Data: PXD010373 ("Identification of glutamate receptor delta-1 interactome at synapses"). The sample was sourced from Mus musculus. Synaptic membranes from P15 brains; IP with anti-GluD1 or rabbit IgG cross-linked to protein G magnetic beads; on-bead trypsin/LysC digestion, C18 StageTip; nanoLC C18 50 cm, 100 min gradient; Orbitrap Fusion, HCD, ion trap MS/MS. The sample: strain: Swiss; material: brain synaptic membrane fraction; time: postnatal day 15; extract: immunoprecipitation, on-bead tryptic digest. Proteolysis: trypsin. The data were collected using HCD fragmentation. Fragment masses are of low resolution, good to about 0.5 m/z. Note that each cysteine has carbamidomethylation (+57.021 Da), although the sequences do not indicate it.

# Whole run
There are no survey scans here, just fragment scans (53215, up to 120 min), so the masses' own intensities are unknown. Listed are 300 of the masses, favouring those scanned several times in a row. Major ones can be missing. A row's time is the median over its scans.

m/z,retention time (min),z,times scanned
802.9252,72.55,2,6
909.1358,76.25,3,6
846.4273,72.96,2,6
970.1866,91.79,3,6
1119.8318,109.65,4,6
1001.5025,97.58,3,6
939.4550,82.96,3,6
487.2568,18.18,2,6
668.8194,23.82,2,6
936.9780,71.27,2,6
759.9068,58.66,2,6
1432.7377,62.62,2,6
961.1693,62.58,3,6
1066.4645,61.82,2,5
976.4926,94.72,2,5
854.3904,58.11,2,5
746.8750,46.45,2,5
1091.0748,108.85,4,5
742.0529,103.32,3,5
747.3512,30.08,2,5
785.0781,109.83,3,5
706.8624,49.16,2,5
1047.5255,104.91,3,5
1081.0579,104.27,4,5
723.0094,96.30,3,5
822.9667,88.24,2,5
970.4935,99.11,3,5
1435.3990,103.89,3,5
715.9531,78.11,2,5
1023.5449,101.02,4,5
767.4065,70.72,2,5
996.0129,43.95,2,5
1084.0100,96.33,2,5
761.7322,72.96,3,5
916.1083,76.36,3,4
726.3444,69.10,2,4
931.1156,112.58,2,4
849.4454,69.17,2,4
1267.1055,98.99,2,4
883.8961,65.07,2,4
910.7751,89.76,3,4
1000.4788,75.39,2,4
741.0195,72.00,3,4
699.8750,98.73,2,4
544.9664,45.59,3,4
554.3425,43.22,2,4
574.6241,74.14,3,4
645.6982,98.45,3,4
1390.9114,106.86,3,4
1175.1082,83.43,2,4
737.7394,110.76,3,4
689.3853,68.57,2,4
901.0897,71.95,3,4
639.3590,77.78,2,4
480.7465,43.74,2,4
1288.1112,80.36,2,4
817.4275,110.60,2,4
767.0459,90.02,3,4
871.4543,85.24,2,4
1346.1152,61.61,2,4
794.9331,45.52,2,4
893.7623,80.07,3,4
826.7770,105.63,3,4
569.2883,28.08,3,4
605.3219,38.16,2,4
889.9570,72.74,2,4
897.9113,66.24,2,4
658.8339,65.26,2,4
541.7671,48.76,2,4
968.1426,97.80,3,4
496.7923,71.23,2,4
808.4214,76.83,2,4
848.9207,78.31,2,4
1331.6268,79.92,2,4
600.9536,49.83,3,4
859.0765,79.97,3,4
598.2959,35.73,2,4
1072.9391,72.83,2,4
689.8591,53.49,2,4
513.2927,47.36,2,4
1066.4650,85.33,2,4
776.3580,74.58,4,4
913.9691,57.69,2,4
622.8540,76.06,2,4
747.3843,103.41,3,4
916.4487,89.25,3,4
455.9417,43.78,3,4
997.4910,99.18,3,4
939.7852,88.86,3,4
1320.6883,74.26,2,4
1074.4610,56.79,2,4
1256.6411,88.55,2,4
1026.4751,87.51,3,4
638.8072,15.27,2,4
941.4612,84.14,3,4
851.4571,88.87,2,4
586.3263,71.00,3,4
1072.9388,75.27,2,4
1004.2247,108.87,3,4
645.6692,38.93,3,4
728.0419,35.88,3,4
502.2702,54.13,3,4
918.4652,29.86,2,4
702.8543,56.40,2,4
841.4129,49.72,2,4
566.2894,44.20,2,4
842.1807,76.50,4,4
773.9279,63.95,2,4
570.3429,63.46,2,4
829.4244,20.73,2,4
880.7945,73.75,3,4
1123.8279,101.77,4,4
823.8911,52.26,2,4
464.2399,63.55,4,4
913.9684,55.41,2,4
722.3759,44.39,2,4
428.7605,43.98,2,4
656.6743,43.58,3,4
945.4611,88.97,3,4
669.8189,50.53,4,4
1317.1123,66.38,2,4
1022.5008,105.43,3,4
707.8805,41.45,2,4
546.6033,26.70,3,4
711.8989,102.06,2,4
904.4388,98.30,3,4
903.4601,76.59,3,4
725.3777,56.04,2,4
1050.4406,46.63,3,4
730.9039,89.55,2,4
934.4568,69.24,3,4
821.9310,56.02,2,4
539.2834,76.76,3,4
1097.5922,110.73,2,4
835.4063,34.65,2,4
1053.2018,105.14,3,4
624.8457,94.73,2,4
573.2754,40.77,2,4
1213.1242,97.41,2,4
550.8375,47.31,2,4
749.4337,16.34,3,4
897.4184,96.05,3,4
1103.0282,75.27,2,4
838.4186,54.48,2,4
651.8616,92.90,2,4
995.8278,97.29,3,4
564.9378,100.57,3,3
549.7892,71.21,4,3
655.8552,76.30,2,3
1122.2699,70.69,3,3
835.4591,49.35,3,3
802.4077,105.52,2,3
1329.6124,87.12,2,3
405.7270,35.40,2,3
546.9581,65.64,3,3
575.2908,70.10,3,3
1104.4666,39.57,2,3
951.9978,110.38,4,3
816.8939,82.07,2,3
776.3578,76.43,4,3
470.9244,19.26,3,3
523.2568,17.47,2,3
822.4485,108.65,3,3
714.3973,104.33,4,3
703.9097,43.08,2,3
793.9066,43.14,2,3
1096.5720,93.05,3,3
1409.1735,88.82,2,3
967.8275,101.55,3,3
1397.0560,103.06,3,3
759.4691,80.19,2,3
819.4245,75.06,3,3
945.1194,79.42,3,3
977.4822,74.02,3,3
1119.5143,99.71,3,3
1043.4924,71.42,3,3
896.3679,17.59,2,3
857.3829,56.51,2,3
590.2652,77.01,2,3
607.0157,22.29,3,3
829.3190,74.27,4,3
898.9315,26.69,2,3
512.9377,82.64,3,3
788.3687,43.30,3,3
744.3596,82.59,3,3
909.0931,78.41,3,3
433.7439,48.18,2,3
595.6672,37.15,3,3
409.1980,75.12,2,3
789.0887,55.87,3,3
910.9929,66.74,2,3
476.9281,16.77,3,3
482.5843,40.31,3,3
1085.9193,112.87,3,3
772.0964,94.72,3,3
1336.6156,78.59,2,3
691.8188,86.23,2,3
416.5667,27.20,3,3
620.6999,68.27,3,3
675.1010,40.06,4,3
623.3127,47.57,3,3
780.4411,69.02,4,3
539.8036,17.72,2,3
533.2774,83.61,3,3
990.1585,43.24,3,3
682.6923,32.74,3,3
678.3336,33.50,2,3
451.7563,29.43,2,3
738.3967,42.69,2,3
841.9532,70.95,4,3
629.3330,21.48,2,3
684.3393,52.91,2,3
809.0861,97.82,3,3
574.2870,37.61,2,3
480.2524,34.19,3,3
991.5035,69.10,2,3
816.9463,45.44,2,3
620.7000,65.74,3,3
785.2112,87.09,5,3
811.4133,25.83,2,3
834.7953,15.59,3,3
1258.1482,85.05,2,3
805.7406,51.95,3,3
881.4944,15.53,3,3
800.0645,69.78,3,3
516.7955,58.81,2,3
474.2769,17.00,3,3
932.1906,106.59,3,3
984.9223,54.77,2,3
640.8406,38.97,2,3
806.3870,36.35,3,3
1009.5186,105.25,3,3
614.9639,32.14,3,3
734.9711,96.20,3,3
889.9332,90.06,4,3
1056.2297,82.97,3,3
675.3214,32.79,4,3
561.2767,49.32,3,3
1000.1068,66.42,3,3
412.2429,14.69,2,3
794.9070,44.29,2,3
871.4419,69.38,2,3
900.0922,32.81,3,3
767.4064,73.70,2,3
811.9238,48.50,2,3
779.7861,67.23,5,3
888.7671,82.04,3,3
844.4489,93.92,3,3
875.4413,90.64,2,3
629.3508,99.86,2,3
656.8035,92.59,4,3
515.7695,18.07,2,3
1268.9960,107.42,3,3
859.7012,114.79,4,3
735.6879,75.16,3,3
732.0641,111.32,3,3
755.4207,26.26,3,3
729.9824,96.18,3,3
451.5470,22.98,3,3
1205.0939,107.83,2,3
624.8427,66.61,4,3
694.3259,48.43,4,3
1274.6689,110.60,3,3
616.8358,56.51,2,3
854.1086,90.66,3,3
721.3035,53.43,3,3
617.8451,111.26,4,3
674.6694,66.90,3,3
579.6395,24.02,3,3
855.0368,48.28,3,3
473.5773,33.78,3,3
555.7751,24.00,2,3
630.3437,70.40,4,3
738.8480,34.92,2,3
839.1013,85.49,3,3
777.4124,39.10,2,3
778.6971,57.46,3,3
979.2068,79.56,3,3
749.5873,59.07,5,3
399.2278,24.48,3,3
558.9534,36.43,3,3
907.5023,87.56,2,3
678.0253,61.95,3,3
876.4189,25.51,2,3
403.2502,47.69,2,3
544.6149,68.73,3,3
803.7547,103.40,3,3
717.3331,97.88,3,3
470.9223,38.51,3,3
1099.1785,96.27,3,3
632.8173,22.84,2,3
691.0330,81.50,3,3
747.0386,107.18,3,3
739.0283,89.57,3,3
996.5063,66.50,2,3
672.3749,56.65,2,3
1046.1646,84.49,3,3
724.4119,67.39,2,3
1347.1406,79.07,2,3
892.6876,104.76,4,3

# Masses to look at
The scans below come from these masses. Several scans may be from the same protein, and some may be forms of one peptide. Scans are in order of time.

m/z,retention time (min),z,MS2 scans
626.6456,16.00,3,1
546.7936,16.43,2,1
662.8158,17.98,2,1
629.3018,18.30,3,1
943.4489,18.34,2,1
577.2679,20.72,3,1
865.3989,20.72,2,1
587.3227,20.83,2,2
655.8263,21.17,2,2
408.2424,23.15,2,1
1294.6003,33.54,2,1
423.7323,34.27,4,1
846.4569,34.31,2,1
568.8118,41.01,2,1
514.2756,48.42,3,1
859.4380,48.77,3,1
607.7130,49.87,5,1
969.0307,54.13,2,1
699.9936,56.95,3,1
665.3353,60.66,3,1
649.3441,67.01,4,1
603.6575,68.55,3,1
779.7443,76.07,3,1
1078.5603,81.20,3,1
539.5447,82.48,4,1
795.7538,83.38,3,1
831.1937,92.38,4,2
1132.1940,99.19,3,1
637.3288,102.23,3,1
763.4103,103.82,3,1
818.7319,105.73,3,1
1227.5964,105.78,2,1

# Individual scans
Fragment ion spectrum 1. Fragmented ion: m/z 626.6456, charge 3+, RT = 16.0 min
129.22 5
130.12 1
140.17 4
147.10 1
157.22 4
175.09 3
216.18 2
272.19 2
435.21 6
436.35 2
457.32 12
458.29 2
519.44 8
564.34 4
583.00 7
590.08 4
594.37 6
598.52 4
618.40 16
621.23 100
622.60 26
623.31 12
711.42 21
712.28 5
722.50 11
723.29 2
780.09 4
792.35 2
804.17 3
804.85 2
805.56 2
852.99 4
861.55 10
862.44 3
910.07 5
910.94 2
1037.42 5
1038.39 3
Labelled peaks:
y1	175.09
y2	272.19
y4	457.32
y13++	722.50
y14++	780.09
y15++	861.55
b3	435.21
b4	564.34
b14++	804.17
y1-H2O	157.22
a1	129.22
b12++ or y6-NH3	711.42
b3 13C	436.35
y4 13C	458.29
Shortlist:
1. RYDELQNSSGRDGKPR, probability 99%
Protein: Protein furry homolog (Fry, E9Q8I9)

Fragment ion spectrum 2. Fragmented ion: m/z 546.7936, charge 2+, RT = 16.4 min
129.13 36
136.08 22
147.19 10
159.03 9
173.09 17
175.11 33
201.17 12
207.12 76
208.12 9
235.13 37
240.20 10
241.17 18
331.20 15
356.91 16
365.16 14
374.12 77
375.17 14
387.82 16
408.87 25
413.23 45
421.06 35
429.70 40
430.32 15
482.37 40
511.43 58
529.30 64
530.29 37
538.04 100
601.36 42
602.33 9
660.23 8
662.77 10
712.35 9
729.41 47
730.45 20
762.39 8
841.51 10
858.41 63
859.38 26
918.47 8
Labelled peaks:
y1	175.11
y4	530.29
y5	601.36
y6	729.41
y6++	365.16
y7	858.41
y7++	429.70
y8++	511.43
b2	235.13
b8	918.47
y6-NH3	712.35
y7-NH3	841.51
b6-NH3	660.23
a2	207.12
precursor-H2O++	538.04
Y immonium	136.08
y5 13C	602.33
y6 13C	730.45
y7 13C	859.38
Shortlist:
1. AYEQANKIR, probability 99%
Protein: Protein furry homolog (Fry, E9Q8I9)

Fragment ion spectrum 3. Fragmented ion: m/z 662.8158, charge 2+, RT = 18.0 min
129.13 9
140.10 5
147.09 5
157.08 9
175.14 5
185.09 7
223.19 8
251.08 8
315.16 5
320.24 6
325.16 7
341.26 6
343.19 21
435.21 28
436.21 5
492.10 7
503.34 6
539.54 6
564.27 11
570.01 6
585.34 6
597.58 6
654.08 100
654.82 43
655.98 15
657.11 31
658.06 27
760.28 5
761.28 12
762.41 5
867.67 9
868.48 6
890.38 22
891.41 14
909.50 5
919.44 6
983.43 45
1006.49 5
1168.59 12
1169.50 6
Against scan 1, this peptide measures about 553.30 Da lighter. Shared peaks include that scan's b3, b4 and y1.
Labelled peaks:
y1	175.14
y6++	325.16
y7	761.28
y8	890.38
y10	1168.59
b2	320.24
b3	435.21
b4	564.27
b7	919.44
b8	1006.49
y1-H2O	157.08
a1	129.13
precursor-H2O++	654.08
b3 13C	436.21
y7 13C	762.41
y8 13C	891.41
y10 13C	1169.50
Shortlist:
1. RYDELQNSSGR, probability 99%
Protein: Protein furry homolog (Fry, E9Q8I9)

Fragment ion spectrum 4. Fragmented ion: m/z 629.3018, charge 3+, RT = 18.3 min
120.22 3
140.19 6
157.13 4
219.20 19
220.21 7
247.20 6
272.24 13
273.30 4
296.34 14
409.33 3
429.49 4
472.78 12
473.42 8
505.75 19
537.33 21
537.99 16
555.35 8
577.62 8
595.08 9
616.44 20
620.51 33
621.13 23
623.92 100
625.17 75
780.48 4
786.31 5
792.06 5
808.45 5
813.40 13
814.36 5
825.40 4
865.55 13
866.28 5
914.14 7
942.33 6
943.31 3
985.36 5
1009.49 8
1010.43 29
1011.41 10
Labelled peaks:
y2	272.24
y4++	296.34
y6++	429.49
y7++	472.78
y8++	537.33
y9++	595.08
y14++	865.55
y14+++	577.62
b7	813.40
b8	942.33
y1-H2O	157.13
b7 13C	814.36
b8 13C	943.31
Shortlist:
1. RQNGIEDESHEYRPR, probability 99%
Protein: Protein furry homolog (Fry, E9Q8I9)

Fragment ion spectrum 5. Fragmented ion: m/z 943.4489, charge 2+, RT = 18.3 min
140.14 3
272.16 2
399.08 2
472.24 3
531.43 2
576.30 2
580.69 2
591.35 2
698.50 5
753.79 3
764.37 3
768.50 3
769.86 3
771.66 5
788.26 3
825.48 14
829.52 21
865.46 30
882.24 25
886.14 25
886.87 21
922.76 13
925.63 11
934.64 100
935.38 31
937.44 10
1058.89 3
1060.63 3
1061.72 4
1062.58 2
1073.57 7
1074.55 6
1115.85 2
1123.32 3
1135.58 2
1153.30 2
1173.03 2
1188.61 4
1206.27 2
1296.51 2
Labelled peaks:
y2	272.16
y4	591.35
y8	1073.57
y9	1188.61
y14++	865.46
b6	698.50
b8-NH3	925.63
precursor-H2O++	934.64
precursor-NH3++	935.38
y8 13C	1074.55
Shortlist:
1. RQNGIEDESHEYRPR, probability 99%
Protein: Protein furry homolog (Fry, E9Q8I9)

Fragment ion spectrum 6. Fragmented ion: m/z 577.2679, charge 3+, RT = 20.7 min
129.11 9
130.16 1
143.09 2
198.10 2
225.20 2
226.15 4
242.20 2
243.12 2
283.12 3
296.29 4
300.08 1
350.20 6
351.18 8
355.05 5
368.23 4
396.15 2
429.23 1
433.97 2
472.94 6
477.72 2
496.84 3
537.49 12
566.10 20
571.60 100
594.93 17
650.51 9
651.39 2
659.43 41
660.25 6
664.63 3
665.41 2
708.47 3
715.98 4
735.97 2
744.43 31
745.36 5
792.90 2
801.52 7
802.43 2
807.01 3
Relative to scan 4, this peptide measures about 156.10 Da lighter. Recurring here: that scan's y4++, y7++, y8++ and y9++.
Labelled peaks:
y4++	296.29
y7++	472.94
y8++	537.49
y9++	594.93
y10++	659.43
y11++	715.98
y12++	744.43
y13++	801.52
b2	243.12
b3	300.08
y10-H2O++	650.51
b2-H2O	225.20
b2-NH3	226.15
b3-NH3	283.12
b4-NH3	396.15
precursor-H2O+++	571.60
Shortlist:
1. QNGIEDESHEYRPR, probability 99%
Protein: Protein furry homolog (Fry, E9Q8I9)

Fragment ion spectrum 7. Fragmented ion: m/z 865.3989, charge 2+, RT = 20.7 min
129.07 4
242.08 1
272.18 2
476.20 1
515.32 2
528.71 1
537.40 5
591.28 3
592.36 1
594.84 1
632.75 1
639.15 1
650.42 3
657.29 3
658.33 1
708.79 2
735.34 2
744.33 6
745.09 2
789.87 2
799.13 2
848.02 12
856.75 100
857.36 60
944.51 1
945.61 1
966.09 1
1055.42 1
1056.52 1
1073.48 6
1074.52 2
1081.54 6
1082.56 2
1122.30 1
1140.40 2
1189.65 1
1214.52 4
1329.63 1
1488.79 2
Labelled peaks:
y4	591.28
y6	857.36
y8	1073.48
y8++	537.40
y12++	744.33
b6	657.29
y10-H2O++	650.42
y12-H2O++	735.34
precursor-H2O++	856.75
y4 13C	592.36
b6 13C	658.33
y8 13C	1074.52
Shortlist:
1. QNGIEDESHEYRPR, probability 99%
Protein: Protein furry homolog (Fry, E9Q8I9)

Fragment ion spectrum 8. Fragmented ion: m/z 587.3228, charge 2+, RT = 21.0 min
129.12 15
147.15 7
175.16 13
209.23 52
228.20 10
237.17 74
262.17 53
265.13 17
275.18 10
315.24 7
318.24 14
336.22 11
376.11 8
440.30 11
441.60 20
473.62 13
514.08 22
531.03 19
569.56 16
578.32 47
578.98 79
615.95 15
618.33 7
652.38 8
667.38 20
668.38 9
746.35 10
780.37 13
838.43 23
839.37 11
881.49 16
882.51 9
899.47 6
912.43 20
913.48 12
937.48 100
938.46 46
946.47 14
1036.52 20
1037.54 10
Labelled peaks:
y1	175.16
y2	262.17
y6++	376.11
y7	838.43
y8	937.48
y9	1036.52
b2	237.17
b3	336.22
b8	912.43
b3-H2O	318.24
b7-NH3	780.37
a2	209.23
precursor-H2O++	578.32
y7 13C	839.37
b8 13C	913.48
y8 13C	938.46
y9 13C	1037.54
Shortlist:
1. HVVSVFKDSR, probability 99%
Protein: Protein furry homolog (Fry, E9Q8I9)

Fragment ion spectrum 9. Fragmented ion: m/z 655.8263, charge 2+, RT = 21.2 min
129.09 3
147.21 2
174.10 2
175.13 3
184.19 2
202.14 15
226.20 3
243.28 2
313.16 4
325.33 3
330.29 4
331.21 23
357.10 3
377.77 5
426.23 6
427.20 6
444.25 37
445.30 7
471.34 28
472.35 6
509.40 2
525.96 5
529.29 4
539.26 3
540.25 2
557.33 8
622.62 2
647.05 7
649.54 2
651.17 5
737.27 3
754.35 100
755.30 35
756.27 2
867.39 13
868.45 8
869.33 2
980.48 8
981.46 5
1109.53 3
Labelled peaks:
y1	175.13
y7	754.35
y7++	377.77
y8	867.39
y9	980.48
y10	1109.53
b2	202.14
b3	331.21
b4	444.25
b5	557.33
y7-NH3	737.27
b2-H2O	184.19
b3-H2O	313.16
b4-H2O	426.23
b4-NH3	427.20
b5-H2O	539.26
a2	174.10
a5	529.29
precursor-H2O++	647.05
b4 13C	445.30
y7 13C	755.30
y8 13C	868.45
Shortlist:
1. NSELIPNGSSHR, probability 90%
Protein: Protein furry homolog (Fry, E9Q8I9)

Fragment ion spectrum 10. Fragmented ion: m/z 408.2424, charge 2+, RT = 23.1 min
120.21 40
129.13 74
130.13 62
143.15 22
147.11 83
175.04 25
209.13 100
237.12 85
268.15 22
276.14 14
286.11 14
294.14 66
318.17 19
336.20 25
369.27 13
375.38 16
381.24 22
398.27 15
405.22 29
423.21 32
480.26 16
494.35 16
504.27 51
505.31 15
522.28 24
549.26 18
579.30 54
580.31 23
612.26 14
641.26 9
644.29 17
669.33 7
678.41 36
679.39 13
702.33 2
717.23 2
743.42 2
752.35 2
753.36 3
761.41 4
Compared with scan 8, this peptide measures about 358.16 Da lighter. The peaks in common include scan 8's b2 and b3. Shifted by that mass: scan 8's y7 to 480.26 (y4 here), y8 to 579.30 (y5 here), y9 to 678.41 (y6 here).
Labelled peaks:
y1	147.11
y2	294.14
y4	480.26
y5	579.30
y6	678.41
b2	237.12
b3	336.20
b4	423.21
b5	522.28
b6	669.33
y1-H2O	129.13
y2-H2O	276.14
b3-H2O	318.17
b4-H2O	405.22
b5-H2O	504.27
a2	209.13
F immonium	120.21
b5-H2O 13C	505.31
y5 13C	580.31
y6 13C	679.39
Shortlist:
1. HVVSVFK, probability 99%
Protein: Protein furry homolog (Fry, E9Q8I9)

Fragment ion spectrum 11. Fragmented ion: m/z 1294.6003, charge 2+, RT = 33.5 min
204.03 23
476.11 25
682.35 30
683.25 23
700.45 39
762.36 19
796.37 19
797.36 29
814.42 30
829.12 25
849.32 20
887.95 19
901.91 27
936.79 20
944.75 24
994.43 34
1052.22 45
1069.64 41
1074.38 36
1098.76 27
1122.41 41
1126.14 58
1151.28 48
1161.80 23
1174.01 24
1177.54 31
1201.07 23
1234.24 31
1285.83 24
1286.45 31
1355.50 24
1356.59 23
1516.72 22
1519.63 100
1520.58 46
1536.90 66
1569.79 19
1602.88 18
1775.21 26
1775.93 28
Labelled peaks:
y4	476.11
y8	849.32
y18	1519.63
y21++	887.95
y23++	994.43
b7	700.45
b8	814.42
b11	1069.64
y19-H2O	1602.88
b7-H2O	682.35
b8-H2O	796.37
b8-NH3	797.36
precursor-H2O++	1285.83
precursor-NH3++	1286.45
y18 13C	1520.58
Shortlist:
1. STGQLNVNPGTPGSGGGGGGSGNTTTAER, probability 90%
Protein: Protein furry homolog (Fry, E9Q8I9)

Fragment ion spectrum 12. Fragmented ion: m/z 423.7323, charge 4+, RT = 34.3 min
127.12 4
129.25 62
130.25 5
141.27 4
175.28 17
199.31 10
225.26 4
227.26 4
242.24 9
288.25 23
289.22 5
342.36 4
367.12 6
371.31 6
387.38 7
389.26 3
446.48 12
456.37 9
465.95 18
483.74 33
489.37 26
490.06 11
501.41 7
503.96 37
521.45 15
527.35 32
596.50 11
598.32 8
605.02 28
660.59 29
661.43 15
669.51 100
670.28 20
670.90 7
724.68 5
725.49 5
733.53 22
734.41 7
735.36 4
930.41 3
Labelled peaks:
y1	175.28
y2	288.25
y3	387.38
y4	501.41
y7++	446.48
y8++	503.96
y10++	605.02
y11++	669.51
y12++	733.53
y12+++	489.37
y13+++	527.35
b2	227.26
b10++	596.50
y11-H2O++	660.59
y12-H2O++	724.68
a2	199.31
a4	456.37
Shortlist:
1. ILKESDDRFSNVIR, probability 99%
Protein: Protein furry homolog (Fry, E9Q8I9)

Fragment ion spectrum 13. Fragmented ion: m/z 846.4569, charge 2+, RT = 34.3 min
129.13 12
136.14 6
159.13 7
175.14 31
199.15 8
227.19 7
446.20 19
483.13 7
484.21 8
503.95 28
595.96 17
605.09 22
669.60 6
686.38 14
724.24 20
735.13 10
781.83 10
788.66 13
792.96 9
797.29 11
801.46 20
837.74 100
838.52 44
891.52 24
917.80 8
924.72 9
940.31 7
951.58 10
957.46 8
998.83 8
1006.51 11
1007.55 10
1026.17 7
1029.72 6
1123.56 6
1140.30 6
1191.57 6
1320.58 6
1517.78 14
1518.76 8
Same neutral mass as scan 12, at another charge and at about the same time. Recurring here: that scan's b2, y1, y7++, y8++, y10++ and y11++.
Labelled peaks:
y1	175.14
y7	891.52
y7++	446.20
y8	1006.51
y8++	503.95
y10++	605.09
y11++	669.60
b2	227.19
b6	686.38
b7	801.46
b8	957.46
b13	1517.78
y10-H2O++	595.96
y11-NH3	1320.58
a2	199.15
precursor-H2O++	837.74
b13 13C	1518.76
Shortlist:
1. ILKESDDRFSNVIR, probability 99%
Protein: Protein furry homolog (Fry, E9Q8I9)

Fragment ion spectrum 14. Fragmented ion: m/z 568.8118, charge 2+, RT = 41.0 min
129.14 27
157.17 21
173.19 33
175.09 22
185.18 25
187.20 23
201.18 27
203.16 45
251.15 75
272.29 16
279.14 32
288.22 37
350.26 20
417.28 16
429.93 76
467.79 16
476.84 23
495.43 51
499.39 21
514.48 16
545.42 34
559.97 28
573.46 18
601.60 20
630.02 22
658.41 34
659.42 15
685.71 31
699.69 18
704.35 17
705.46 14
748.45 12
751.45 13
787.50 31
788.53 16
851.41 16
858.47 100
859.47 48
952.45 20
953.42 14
Labelled peaks:
y1	175.09
y2	288.22
y3	417.28
y4	545.42
y5	658.41
y6	787.50
y7	858.47
y7++	429.93
y8++	495.43
b2	279.14
b3	350.26
y1-H2O	157.17
a2	251.15
precursor-H2O++	559.97
y5 13C	659.42
y6 13C	788.53
y7 13C	859.47
Shortlist:
1. FMAELKELR, probability 99%
Protein: Protein furry homolog (Fry, E9Q8I9)

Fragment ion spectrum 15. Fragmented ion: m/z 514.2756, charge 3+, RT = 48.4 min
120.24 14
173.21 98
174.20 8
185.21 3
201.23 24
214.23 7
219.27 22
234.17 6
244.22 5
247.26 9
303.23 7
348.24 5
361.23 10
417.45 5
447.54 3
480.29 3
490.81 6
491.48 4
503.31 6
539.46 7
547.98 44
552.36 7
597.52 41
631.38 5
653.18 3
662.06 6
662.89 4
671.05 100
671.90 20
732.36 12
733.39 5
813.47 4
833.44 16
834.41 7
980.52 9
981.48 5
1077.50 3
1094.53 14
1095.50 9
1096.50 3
Labelled peaks:
y2	303.23
y4	503.31
y5	631.38
y6	732.36
y7	833.44
y7++	417.45
y8	980.52
y8++	490.81
y9	1094.53
y9++	547.98
y10++	597.52
y11++	671.05
b2	201.23
b3	348.24
y9-NH3	1077.50
a2	173.21
F immonium	120.24
y6 13C	733.39
y7 13C	834.41
y8 13C	981.48
y9 13C	1095.50
Shortlist:
1. SLFVNFTTQAERK, probability 99%
Protein: Protein furry homolog (Fry, E9Q8I9)

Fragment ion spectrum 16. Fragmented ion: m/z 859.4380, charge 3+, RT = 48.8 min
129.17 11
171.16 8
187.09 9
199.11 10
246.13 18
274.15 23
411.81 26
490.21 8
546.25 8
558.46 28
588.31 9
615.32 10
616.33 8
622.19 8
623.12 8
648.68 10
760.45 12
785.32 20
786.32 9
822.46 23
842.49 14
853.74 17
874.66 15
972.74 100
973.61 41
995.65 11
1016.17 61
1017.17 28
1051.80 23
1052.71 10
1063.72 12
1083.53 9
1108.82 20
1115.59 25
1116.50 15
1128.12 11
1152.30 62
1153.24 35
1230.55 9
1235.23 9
Labelled peaks:
y8	822.46
y8++	411.81
y11	1115.59
y12++	622.19
y14++	760.45
y17++	874.66
y19++	972.74
y20++	1016.17
y21++	1051.80
y22++	1108.82
y23++	1152.30
b2	274.15
b5	546.25
b6-H2O	615.32
a2	246.13
y11++ or y16-H2O+++	558.46
precursor-H2O+++	853.74
y11 13C	1116.50
Shortlist:
1. SWSNASPVGNGYIKPPVPPASGTHR, probability 90%
Protein: Protein furry homolog (Fry, E9Q8I9)

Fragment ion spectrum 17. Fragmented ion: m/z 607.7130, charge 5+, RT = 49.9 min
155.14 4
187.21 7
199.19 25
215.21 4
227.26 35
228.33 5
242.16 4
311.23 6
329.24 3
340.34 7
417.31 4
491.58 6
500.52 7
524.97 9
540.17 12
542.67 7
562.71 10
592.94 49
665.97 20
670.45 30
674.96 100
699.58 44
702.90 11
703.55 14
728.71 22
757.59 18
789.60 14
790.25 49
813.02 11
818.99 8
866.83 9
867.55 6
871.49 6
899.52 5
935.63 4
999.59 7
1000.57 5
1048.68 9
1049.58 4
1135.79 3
Labelled peaks:
y15+++	542.67
y17++	935.63
y19++	1048.68
y19+++	699.58
y20+++	728.71
y21++	1135.79
y21+++	757.59
y25+++	866.83
b2	227.26
b3	340.34
y2-H2O	242.16
b17-H2O++	867.55
a2	199.19
b16++ or y23+++	818.99
Shortlist:
1. LLLPGSSPSSPEDEVKDREGEVTASHGLK, probability 90%
Protein: Protein furry homolog (Fry, E9Q8I9)

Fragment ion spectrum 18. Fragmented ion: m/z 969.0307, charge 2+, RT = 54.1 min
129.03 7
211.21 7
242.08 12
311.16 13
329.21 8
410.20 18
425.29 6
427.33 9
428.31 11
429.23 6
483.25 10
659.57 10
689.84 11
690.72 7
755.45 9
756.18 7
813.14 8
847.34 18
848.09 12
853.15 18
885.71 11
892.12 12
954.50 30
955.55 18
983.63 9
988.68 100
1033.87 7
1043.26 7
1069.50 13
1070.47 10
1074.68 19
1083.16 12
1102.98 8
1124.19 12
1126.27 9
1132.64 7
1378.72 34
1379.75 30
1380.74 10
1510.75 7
Labelled peaks:
y9	954.50
y10	1069.50
y13	1378.72
y13++	689.84
y14++	755.45
b2	242.08
b4	428.31
b9	983.63
y1-H2O	129.03
b3-H2O	311.16
b4-H2O	410.20
y9 13C	955.55
y10 13C	1070.47
y13 13C	1379.75
Shortlist:
1. LQSVMPLVDPNSPVNAKK, probability 90%
Protein: Protein furry homolog (Fry, E9Q8I9)

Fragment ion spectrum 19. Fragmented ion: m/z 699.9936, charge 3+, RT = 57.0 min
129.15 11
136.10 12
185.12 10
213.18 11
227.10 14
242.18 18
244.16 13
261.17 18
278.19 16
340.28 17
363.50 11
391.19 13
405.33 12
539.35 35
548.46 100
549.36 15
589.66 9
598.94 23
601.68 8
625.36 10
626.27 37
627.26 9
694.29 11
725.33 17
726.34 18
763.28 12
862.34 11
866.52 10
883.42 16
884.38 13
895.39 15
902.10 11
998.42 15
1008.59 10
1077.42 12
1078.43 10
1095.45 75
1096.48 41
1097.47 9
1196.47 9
Labelled peaks:
y2	261.17
y4	539.35
y5	626.27
y6	725.33
y8	883.42
y9	998.42
y10	1095.45
y10++	548.46
y11	1196.47
y11++	598.94
y1-H2O	129.15
y2-NH3	244.16
b3-H2O	242.18
b17++ or y16-H2O++	862.34
precursor-H2O+++	694.29
Y immonium	136.10
y5 13C	627.26
y10 13C	1096.48
Shortlist:
1. ASTPEIMATTPDGTVSYDNK, probability 90%
Protein: Protein furry homolog (Fry, E9Q8I9)

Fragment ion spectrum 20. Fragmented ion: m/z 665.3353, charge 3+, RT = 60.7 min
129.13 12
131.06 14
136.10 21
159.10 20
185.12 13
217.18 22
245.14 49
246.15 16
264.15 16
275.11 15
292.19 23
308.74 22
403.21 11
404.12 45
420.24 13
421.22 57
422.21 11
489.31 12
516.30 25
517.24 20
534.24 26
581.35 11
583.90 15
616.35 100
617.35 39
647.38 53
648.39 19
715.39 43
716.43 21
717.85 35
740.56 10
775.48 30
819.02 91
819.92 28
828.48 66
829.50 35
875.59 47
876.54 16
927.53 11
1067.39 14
Labelled peaks:
y3	420.24
y5	616.35
y5++	308.74
y6	715.39
y7	828.48
y8	927.53
b12	1067.39
b12++	534.24
b13++	583.90
y1-H2O	129.13
y3-NH3	403.21
a2	131.06
y5 13C	617.35
y6 13C	716.43
y7 13C	829.50
Shortlist:
1. SASSTSSGSNSNVLVPVSWK, probability 90%
Protein: Protein furry homolog (Fry, E9Q8I9)

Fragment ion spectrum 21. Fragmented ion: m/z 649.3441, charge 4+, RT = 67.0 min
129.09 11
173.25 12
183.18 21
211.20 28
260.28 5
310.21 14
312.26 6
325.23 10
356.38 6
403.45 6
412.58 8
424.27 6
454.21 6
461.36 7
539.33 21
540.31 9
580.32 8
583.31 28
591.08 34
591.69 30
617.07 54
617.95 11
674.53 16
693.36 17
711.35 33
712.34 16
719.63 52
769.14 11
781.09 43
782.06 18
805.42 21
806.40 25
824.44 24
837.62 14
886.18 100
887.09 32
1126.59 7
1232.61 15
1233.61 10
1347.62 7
Labelled peaks:
y2	260.28
y7	805.42
y7++	403.45
y11	1232.61
y11++	617.07
y12	1347.62
y12++	674.53
y14++	781.09
y15++	837.62
y16++	886.18
y16+++	591.08
b6	580.32
b7	711.35
b7++	356.38
b8	824.44
b8++	412.58
b9++	461.36
y1-H2O	129.09
b7-H2O	693.36
b8-H2O	806.40
b7 13C	712.34
y11 13C	1233.61
Shortlist:
1. EKGPPAMLPINVDPDSKPGEYVLK, probability 99%
Protein: Protein furry homolog (Fry, E9Q8I9)

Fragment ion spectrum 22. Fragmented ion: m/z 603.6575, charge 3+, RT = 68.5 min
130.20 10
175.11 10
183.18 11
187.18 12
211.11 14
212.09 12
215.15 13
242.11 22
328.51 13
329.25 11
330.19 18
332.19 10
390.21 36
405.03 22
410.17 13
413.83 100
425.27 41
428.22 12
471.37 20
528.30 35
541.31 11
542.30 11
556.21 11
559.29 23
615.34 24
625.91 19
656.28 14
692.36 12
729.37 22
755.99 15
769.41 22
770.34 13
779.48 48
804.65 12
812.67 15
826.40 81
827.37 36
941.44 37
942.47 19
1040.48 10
Relative to scan 18, the neutral mass is about 128.10 Da lighter. The peaks in common include that scan's b2 and b4. Shifted by that mass, divided by the ion's charge: scan 18's y9 to 826.40 (y8 here), y10 to 941.44 (y9 here), y13++ to 625.91 (y12++ here).
Labelled peaks:
y3	332.19
y5	528.30
y6	615.34
y7	729.37
y8	826.40
y8++	413.83
y9	941.44
y9++	471.37
y10	1040.48
y12++	625.91
b2	242.11
b3	329.25
b4	428.22
b5	559.29
b6	656.28
b7	769.41
b4-H2O	410.17
b7 13C	770.34
y8 13C	827.37
y9 13C	942.47
Shortlist:
1. LQSVMPLVDPNSPVNAK, probability 99%
Protein: Protein furry homolog (Fry, E9Q8I9)

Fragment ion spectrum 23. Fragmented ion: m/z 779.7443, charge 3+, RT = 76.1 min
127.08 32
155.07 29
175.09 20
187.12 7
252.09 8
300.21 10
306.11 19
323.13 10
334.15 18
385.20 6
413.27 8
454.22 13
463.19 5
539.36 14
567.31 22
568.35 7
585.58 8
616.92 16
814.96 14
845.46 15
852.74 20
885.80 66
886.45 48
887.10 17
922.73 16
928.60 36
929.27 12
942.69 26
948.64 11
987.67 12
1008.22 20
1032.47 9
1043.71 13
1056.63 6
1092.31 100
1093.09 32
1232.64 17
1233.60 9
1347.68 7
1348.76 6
Compared with scan 21, the neutral mass is about 257.14 Da lighter. The peaks in common include scan 21's y11, y11++, y12 and y16++. Shifted by that mass: scan 21's b6 to 323.13 (b4 here), b7 to 454.22 (b5 here), b8 to 567.31 (b6 here).
Labelled peaks:
y11	1232.64
y11++	616.92
y12	1347.68
y16++	885.80
y17++	942.69
y18++	1008.22
y19++	1043.71
y20++	1092.31
b2	155.07
b3	252.09
b4	323.13
b5	454.22
b6	567.31
a2	127.08
a6	539.36
y11 13C	1233.60
y12 13C	1348.76
Shortlist:
1. GPPAMLPINVDPDSKPGEYVLK, probability 90%
Protein: Protein furry homolog (Fry, E9Q8I9)

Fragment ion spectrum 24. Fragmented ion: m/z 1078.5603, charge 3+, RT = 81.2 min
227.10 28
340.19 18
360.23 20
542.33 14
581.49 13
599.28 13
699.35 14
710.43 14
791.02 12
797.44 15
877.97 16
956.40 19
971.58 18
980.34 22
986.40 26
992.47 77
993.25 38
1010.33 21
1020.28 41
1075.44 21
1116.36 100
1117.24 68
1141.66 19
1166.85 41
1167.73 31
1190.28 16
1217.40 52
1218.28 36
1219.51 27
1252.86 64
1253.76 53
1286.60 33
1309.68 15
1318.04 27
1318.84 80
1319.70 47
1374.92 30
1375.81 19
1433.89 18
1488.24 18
Labelled peaks:
y11++	542.33
y14++	699.35
y20++	1010.33
y22++	1116.36
y23++	1166.85
y24++	1217.40
y25++	1252.86
y26++	1318.04
y27++	1374.92
y29+++	992.47
b6	599.28
y29++ or b30++	1488.24
Shortlist:
1. ASTPEIMATTPDGTVSYDNKAIGTPSVGVLLK, probability 90%
Protein: Protein furry homolog (Fry, E9Q8I9)

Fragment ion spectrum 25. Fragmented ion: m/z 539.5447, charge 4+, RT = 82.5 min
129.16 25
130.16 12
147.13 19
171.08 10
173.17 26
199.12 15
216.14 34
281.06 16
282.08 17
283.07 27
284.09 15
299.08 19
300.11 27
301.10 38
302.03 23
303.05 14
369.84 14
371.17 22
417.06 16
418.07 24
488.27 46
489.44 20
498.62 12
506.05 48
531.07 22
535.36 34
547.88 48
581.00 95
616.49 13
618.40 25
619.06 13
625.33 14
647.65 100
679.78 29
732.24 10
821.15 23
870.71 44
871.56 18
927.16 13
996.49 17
Labelled peaks:
y1	147.13
y4	488.27
y5	625.33
y6++	369.84
y8	996.49
y13++	821.15
y13+++	547.88
y14++	870.71
y15++	927.16
y16+++	647.65
b2	216.14
b9++	531.07
y1-H2O	129.16
b2-NH3	199.12
precursor-H2O++++	535.36
y4 13C	489.44
Shortlist:
1. TNSLVFRELVEELHPLMK, probability 99%
Protein: Protein furry homolog (Fry, E9Q8I9)

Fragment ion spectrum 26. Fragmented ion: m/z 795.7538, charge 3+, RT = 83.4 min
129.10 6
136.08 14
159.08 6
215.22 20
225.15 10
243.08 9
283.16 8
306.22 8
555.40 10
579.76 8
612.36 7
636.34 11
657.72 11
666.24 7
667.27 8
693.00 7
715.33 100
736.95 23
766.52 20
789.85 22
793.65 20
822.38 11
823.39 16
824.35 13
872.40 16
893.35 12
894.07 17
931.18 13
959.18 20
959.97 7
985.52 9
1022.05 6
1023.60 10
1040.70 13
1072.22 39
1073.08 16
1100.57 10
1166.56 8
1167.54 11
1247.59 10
Labelled peaks:
y5	555.40
y8	872.40
y9	985.52
y10	1100.57
y11	1247.59
y12++	693.00
y13++	766.52
y16++	931.18
y18++	1023.60
y19++	1072.22
y19+++	715.33
b2	243.08
b2-H2O	225.15
a2 or y2-NH3	215.22
precursor-H2O+++	789.85
Shortlist:
1. ELPGKTLDFHFDISETPIIGR, probability 99%
Protein: Protein furry homolog (Fry, E9Q8I9)

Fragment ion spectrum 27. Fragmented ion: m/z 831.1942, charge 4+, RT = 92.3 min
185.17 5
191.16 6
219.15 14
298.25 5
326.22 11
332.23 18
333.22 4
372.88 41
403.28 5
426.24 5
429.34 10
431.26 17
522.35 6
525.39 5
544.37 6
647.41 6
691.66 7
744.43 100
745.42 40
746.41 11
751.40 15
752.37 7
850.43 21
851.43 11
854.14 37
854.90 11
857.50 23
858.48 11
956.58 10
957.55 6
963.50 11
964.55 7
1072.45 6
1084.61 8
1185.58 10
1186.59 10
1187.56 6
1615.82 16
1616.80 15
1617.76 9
Labelled peaks:
y6	647.41
y7	744.43
y7++	372.88
y8	857.50
y8++	429.34
y9	956.58
y11	1084.61
y12	1185.58
y14++	691.66
y17++	854.14
b2	219.15
b3	332.23
b4	431.26
b5	544.37
b15	1615.82
a2	191.16
a4	403.28
y7 13C	745.42
y8 13C	858.48
y9 13C	957.55
b15 13C	1616.80
Shortlist:
1. AFLVIADSLQQKDGEPPMPVTGAVLPSGNTLR, probability 90%
Protein: Protein furry homolog (Fry, E9Q8I9)

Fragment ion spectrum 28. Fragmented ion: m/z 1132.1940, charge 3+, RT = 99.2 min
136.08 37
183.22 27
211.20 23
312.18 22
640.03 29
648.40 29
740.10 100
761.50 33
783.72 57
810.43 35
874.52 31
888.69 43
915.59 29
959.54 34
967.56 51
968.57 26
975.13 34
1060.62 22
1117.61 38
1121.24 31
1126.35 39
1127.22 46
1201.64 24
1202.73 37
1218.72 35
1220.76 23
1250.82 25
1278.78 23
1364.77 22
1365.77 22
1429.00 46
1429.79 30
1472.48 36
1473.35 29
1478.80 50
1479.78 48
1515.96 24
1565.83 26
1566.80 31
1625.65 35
Labelled peaks:
y6	648.40
y7	761.50
y8	874.52
y9	1060.62
y10	1117.61
y11	1218.72
y13	1478.80
y14	1565.83
y14++	783.72
y16++	888.69
y26++	1429.00
y27++	1472.48
b3++	183.22
b15++	810.43
b17++	915.59
y11-NH3	1201.64
y12-NH3	1364.77
y28++ or b28-H2O++	1515.96
precursor-H2O+++	1126.35
Y immonium	136.08
y12-NH3 13C	1365.77
y13 13C	1479.78
y14 13C	1566.80
Shortlist:
1. YSNSSGGSYDEDKNDPISPYTGWLLSITEAK, probability 90%
Protein: Protein furry homolog (Fry, E9Q8I9)

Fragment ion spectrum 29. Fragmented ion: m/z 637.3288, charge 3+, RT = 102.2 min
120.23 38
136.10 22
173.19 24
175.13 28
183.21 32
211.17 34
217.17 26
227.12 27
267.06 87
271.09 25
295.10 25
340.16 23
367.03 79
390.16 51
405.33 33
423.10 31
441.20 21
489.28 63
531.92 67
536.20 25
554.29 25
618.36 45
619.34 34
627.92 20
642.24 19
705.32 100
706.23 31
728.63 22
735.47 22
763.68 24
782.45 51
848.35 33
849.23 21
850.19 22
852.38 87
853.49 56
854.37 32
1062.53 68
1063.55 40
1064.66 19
Labelled peaks:
y1	175.13
y3	390.16
y4	489.28
y5	618.36
y6	705.32
y7	852.38
y9	1062.53
y9++	531.92
b2	295.10
b7	848.35
a2	267.06
F immonium	120.23
Y immonium	136.10
y6 13C	706.23
b7 13C	849.23
y7 13C	853.49
y9 13C	1063.55
Shortlist:
1. MYPELTLPLFSEVSQR, probability 99%
Protein: Protein furry homolog (Fry, E9Q8I9)

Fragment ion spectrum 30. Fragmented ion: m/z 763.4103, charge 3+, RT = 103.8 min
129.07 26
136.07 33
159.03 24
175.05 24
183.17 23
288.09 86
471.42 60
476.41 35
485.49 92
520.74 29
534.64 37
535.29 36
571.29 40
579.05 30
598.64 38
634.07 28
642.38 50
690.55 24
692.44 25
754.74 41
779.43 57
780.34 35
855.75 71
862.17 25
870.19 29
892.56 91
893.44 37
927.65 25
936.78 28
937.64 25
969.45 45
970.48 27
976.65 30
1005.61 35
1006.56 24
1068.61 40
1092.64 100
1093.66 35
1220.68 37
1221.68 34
Labelled peaks:
y6	692.44
y7	779.43
y8	892.56
y9	1005.61
y10	1092.64
y11	1220.68
b8	969.45
b8++	485.49
b9	1068.61
b10++	598.64
b11++	642.38
b15++	855.75
y1-H2O	129.07
Y immonium	136.07
y7 13C	780.34
y8 13C	893.44
b8 13C	970.48
y9 13C	1006.56
y10 13C	1093.66
y11 13C	1221.68
Shortlist:
1. HKEQSPYVVQSIISLIMGMK, probability 90%
Protein: Protein furry homolog (Fry, E9Q8I9)

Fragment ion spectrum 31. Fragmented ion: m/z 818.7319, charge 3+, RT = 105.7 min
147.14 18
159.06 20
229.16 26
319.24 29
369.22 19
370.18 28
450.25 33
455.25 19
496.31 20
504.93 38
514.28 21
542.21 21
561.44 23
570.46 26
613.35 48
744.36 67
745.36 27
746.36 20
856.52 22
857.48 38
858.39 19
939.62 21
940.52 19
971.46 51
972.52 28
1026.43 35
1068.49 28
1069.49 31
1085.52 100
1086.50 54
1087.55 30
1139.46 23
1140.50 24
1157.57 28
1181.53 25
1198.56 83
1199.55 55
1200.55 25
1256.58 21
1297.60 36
Labelled peaks:
y1	147.14
y3	319.24
y4	450.25
y5	613.35
y6	744.36
y7	857.48
y8	971.46
y9	1085.52
y10	1198.56
y11	1297.60
b3	229.16
b12	1157.57
b13	1256.58
y10-NH3	1181.53
y17-H2O++	939.62
b5-NH3	455.25
b6-NH3	542.21
b11-H2O	1026.43
b12-H2O	1139.46
b12-NH3	1140.50
b12-H2O++	570.46
b20++ or y9-NH3	1068.49
W immonium	159.06
y6 13C	745.36
y7 13C	858.39
y8 13C	972.52
y9 13C	1086.50
y10 13C	1199.55
Shortlist:
1. GNGWGSPEATSLVLNNLMYMTAK, probability 99%
Protein: Protein furry homolog (Fry, E9Q8I9)

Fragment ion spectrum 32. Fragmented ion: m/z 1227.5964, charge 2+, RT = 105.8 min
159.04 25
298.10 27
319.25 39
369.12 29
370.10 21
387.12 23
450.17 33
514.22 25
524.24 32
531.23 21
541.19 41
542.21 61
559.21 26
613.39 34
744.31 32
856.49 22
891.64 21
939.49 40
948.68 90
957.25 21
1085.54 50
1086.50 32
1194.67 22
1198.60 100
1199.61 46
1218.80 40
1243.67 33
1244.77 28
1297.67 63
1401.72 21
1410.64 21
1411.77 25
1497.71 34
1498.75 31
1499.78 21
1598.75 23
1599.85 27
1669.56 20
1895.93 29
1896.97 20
The same neutral mass as scan 31, in a different charge state and at about the same time. Recurring here: that scan's y3, y4, y5, y6, y9, y10 and y11.
Labelled peaks:
y3	319.25
y4	450.17
y5	613.39
y6	744.31
y9	1085.54
y10	1198.60
y11	1297.67
y12	1410.64
y13	1497.71
y14	1598.75
y17	1895.93
y17++	948.68
b6	559.21
b9	856.49
b10	957.25
b6-H2O	541.19
b6-NH3	542.21
a4	387.12
a6	531.23
y17-H2O++ or b10-H2O	939.49
precursor-H2O++	1218.80
W immonium	159.04
y9 13C	1086.50
y10 13C	1199.61
y13 13C	1498.75
y14 13C	1599.85
y17 13C	1896.97
Shortlist:
1. GNGWGSPEATSLVLNNLMYMTAK, probability 99%
Protein: Protein furry homolog (Fry, E9Q8I9)

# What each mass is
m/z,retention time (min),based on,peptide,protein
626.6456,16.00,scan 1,RYDELQNSSGRDGKPR,Fry
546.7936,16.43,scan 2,AYEQANKIR,Fry
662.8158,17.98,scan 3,RYDELQNSSGR,Fry
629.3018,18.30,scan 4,RQNGIEDESHEYRPR,Fry
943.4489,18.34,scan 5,RQNGIEDESHEYRPR,Fry
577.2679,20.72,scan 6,QNGIEDESHEYRPR,Fry
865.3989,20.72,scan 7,QNGIEDESHEYRPR,Fry
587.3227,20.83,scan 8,HVVSVFKDSR,Fry
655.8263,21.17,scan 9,NSELIPNGSSHR,Fry
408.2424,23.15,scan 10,HVVSVFK,Fry
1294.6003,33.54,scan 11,STGQLNVNPGTPGSGGGGGGSGNTTTAER,Fry
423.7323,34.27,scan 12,ILKESDDRFSNVIR,Fry
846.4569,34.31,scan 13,ILKESDDRFSNVIR,Fry
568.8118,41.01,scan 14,FMAELKELR,Fry
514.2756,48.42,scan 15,SLFVNFTTQAERK,Fry
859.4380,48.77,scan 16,SWSNASPVGNGYIKPPVPPASGTHR,Fry
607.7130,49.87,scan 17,LLLPGSSPSSPEDEVKDREGEVTASHGLK,Fry
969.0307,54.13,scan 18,LQSVMPLVDPNSPVNAKK,Fry
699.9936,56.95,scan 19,ASTPEIMATTPDGTVSYDNK,Fry
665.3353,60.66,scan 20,SASSTSSGSNSNVLVPVSWK,Fry
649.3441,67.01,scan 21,EKGPPAMLPINVDPDSKPGEYVLK,Fry
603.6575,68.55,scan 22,LQSVMPLVDPNSPVNAK,Fry
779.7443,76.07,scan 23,GPPAMLPINVDPDSKPGEYVLK,Fry
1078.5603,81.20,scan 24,ASTPEIMATTPDGTVSYDNKAIGTPSVGVLLK,Fry
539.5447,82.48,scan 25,TNSLVFRELVEELHPLMK,Fry
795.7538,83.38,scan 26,ELPGKTLDFHFDISETPIIGR,Fry
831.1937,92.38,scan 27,AFLVIADSLQQKDGEPPMPVTGAVLPSGNTLR,Fry
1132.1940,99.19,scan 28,YSNSSGGSYDEDKNDPISPYTGWLLSITEAK,Fry
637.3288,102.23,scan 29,MYPELTLPLFSEVSQR,Fry
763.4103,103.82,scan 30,HKEQSPYVVQSIISLIMGMK,Fry
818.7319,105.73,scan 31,GNGWGSPEATSLVLNNLMYMTAK,Fry
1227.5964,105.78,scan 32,GNGWGSPEATSLVLNNLMYMTAK,Fry

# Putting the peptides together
- Scans 1, 2, 3, 4, 5, 6, 7, 8, 9, 10, 11, 12, 13, 14, 15, 16, 17, 18, 19, 20, 21, 22, 23, 24, 25, 26, 27, 28, 29, 30, 31 and 32: 28 peptides of Protein furry homolog (Fry, E9Q8I9). These scans cover residues 20-81, 134-148, 247-275, 501-532, 706-726, 884-901, 938-969, 993-1010, 1329-1344, 1374-1425, 1554-1567, 1576-1606, 1832-1841, 1955-1983, 2330-2366 and 2373-2392 of its 3020 residues.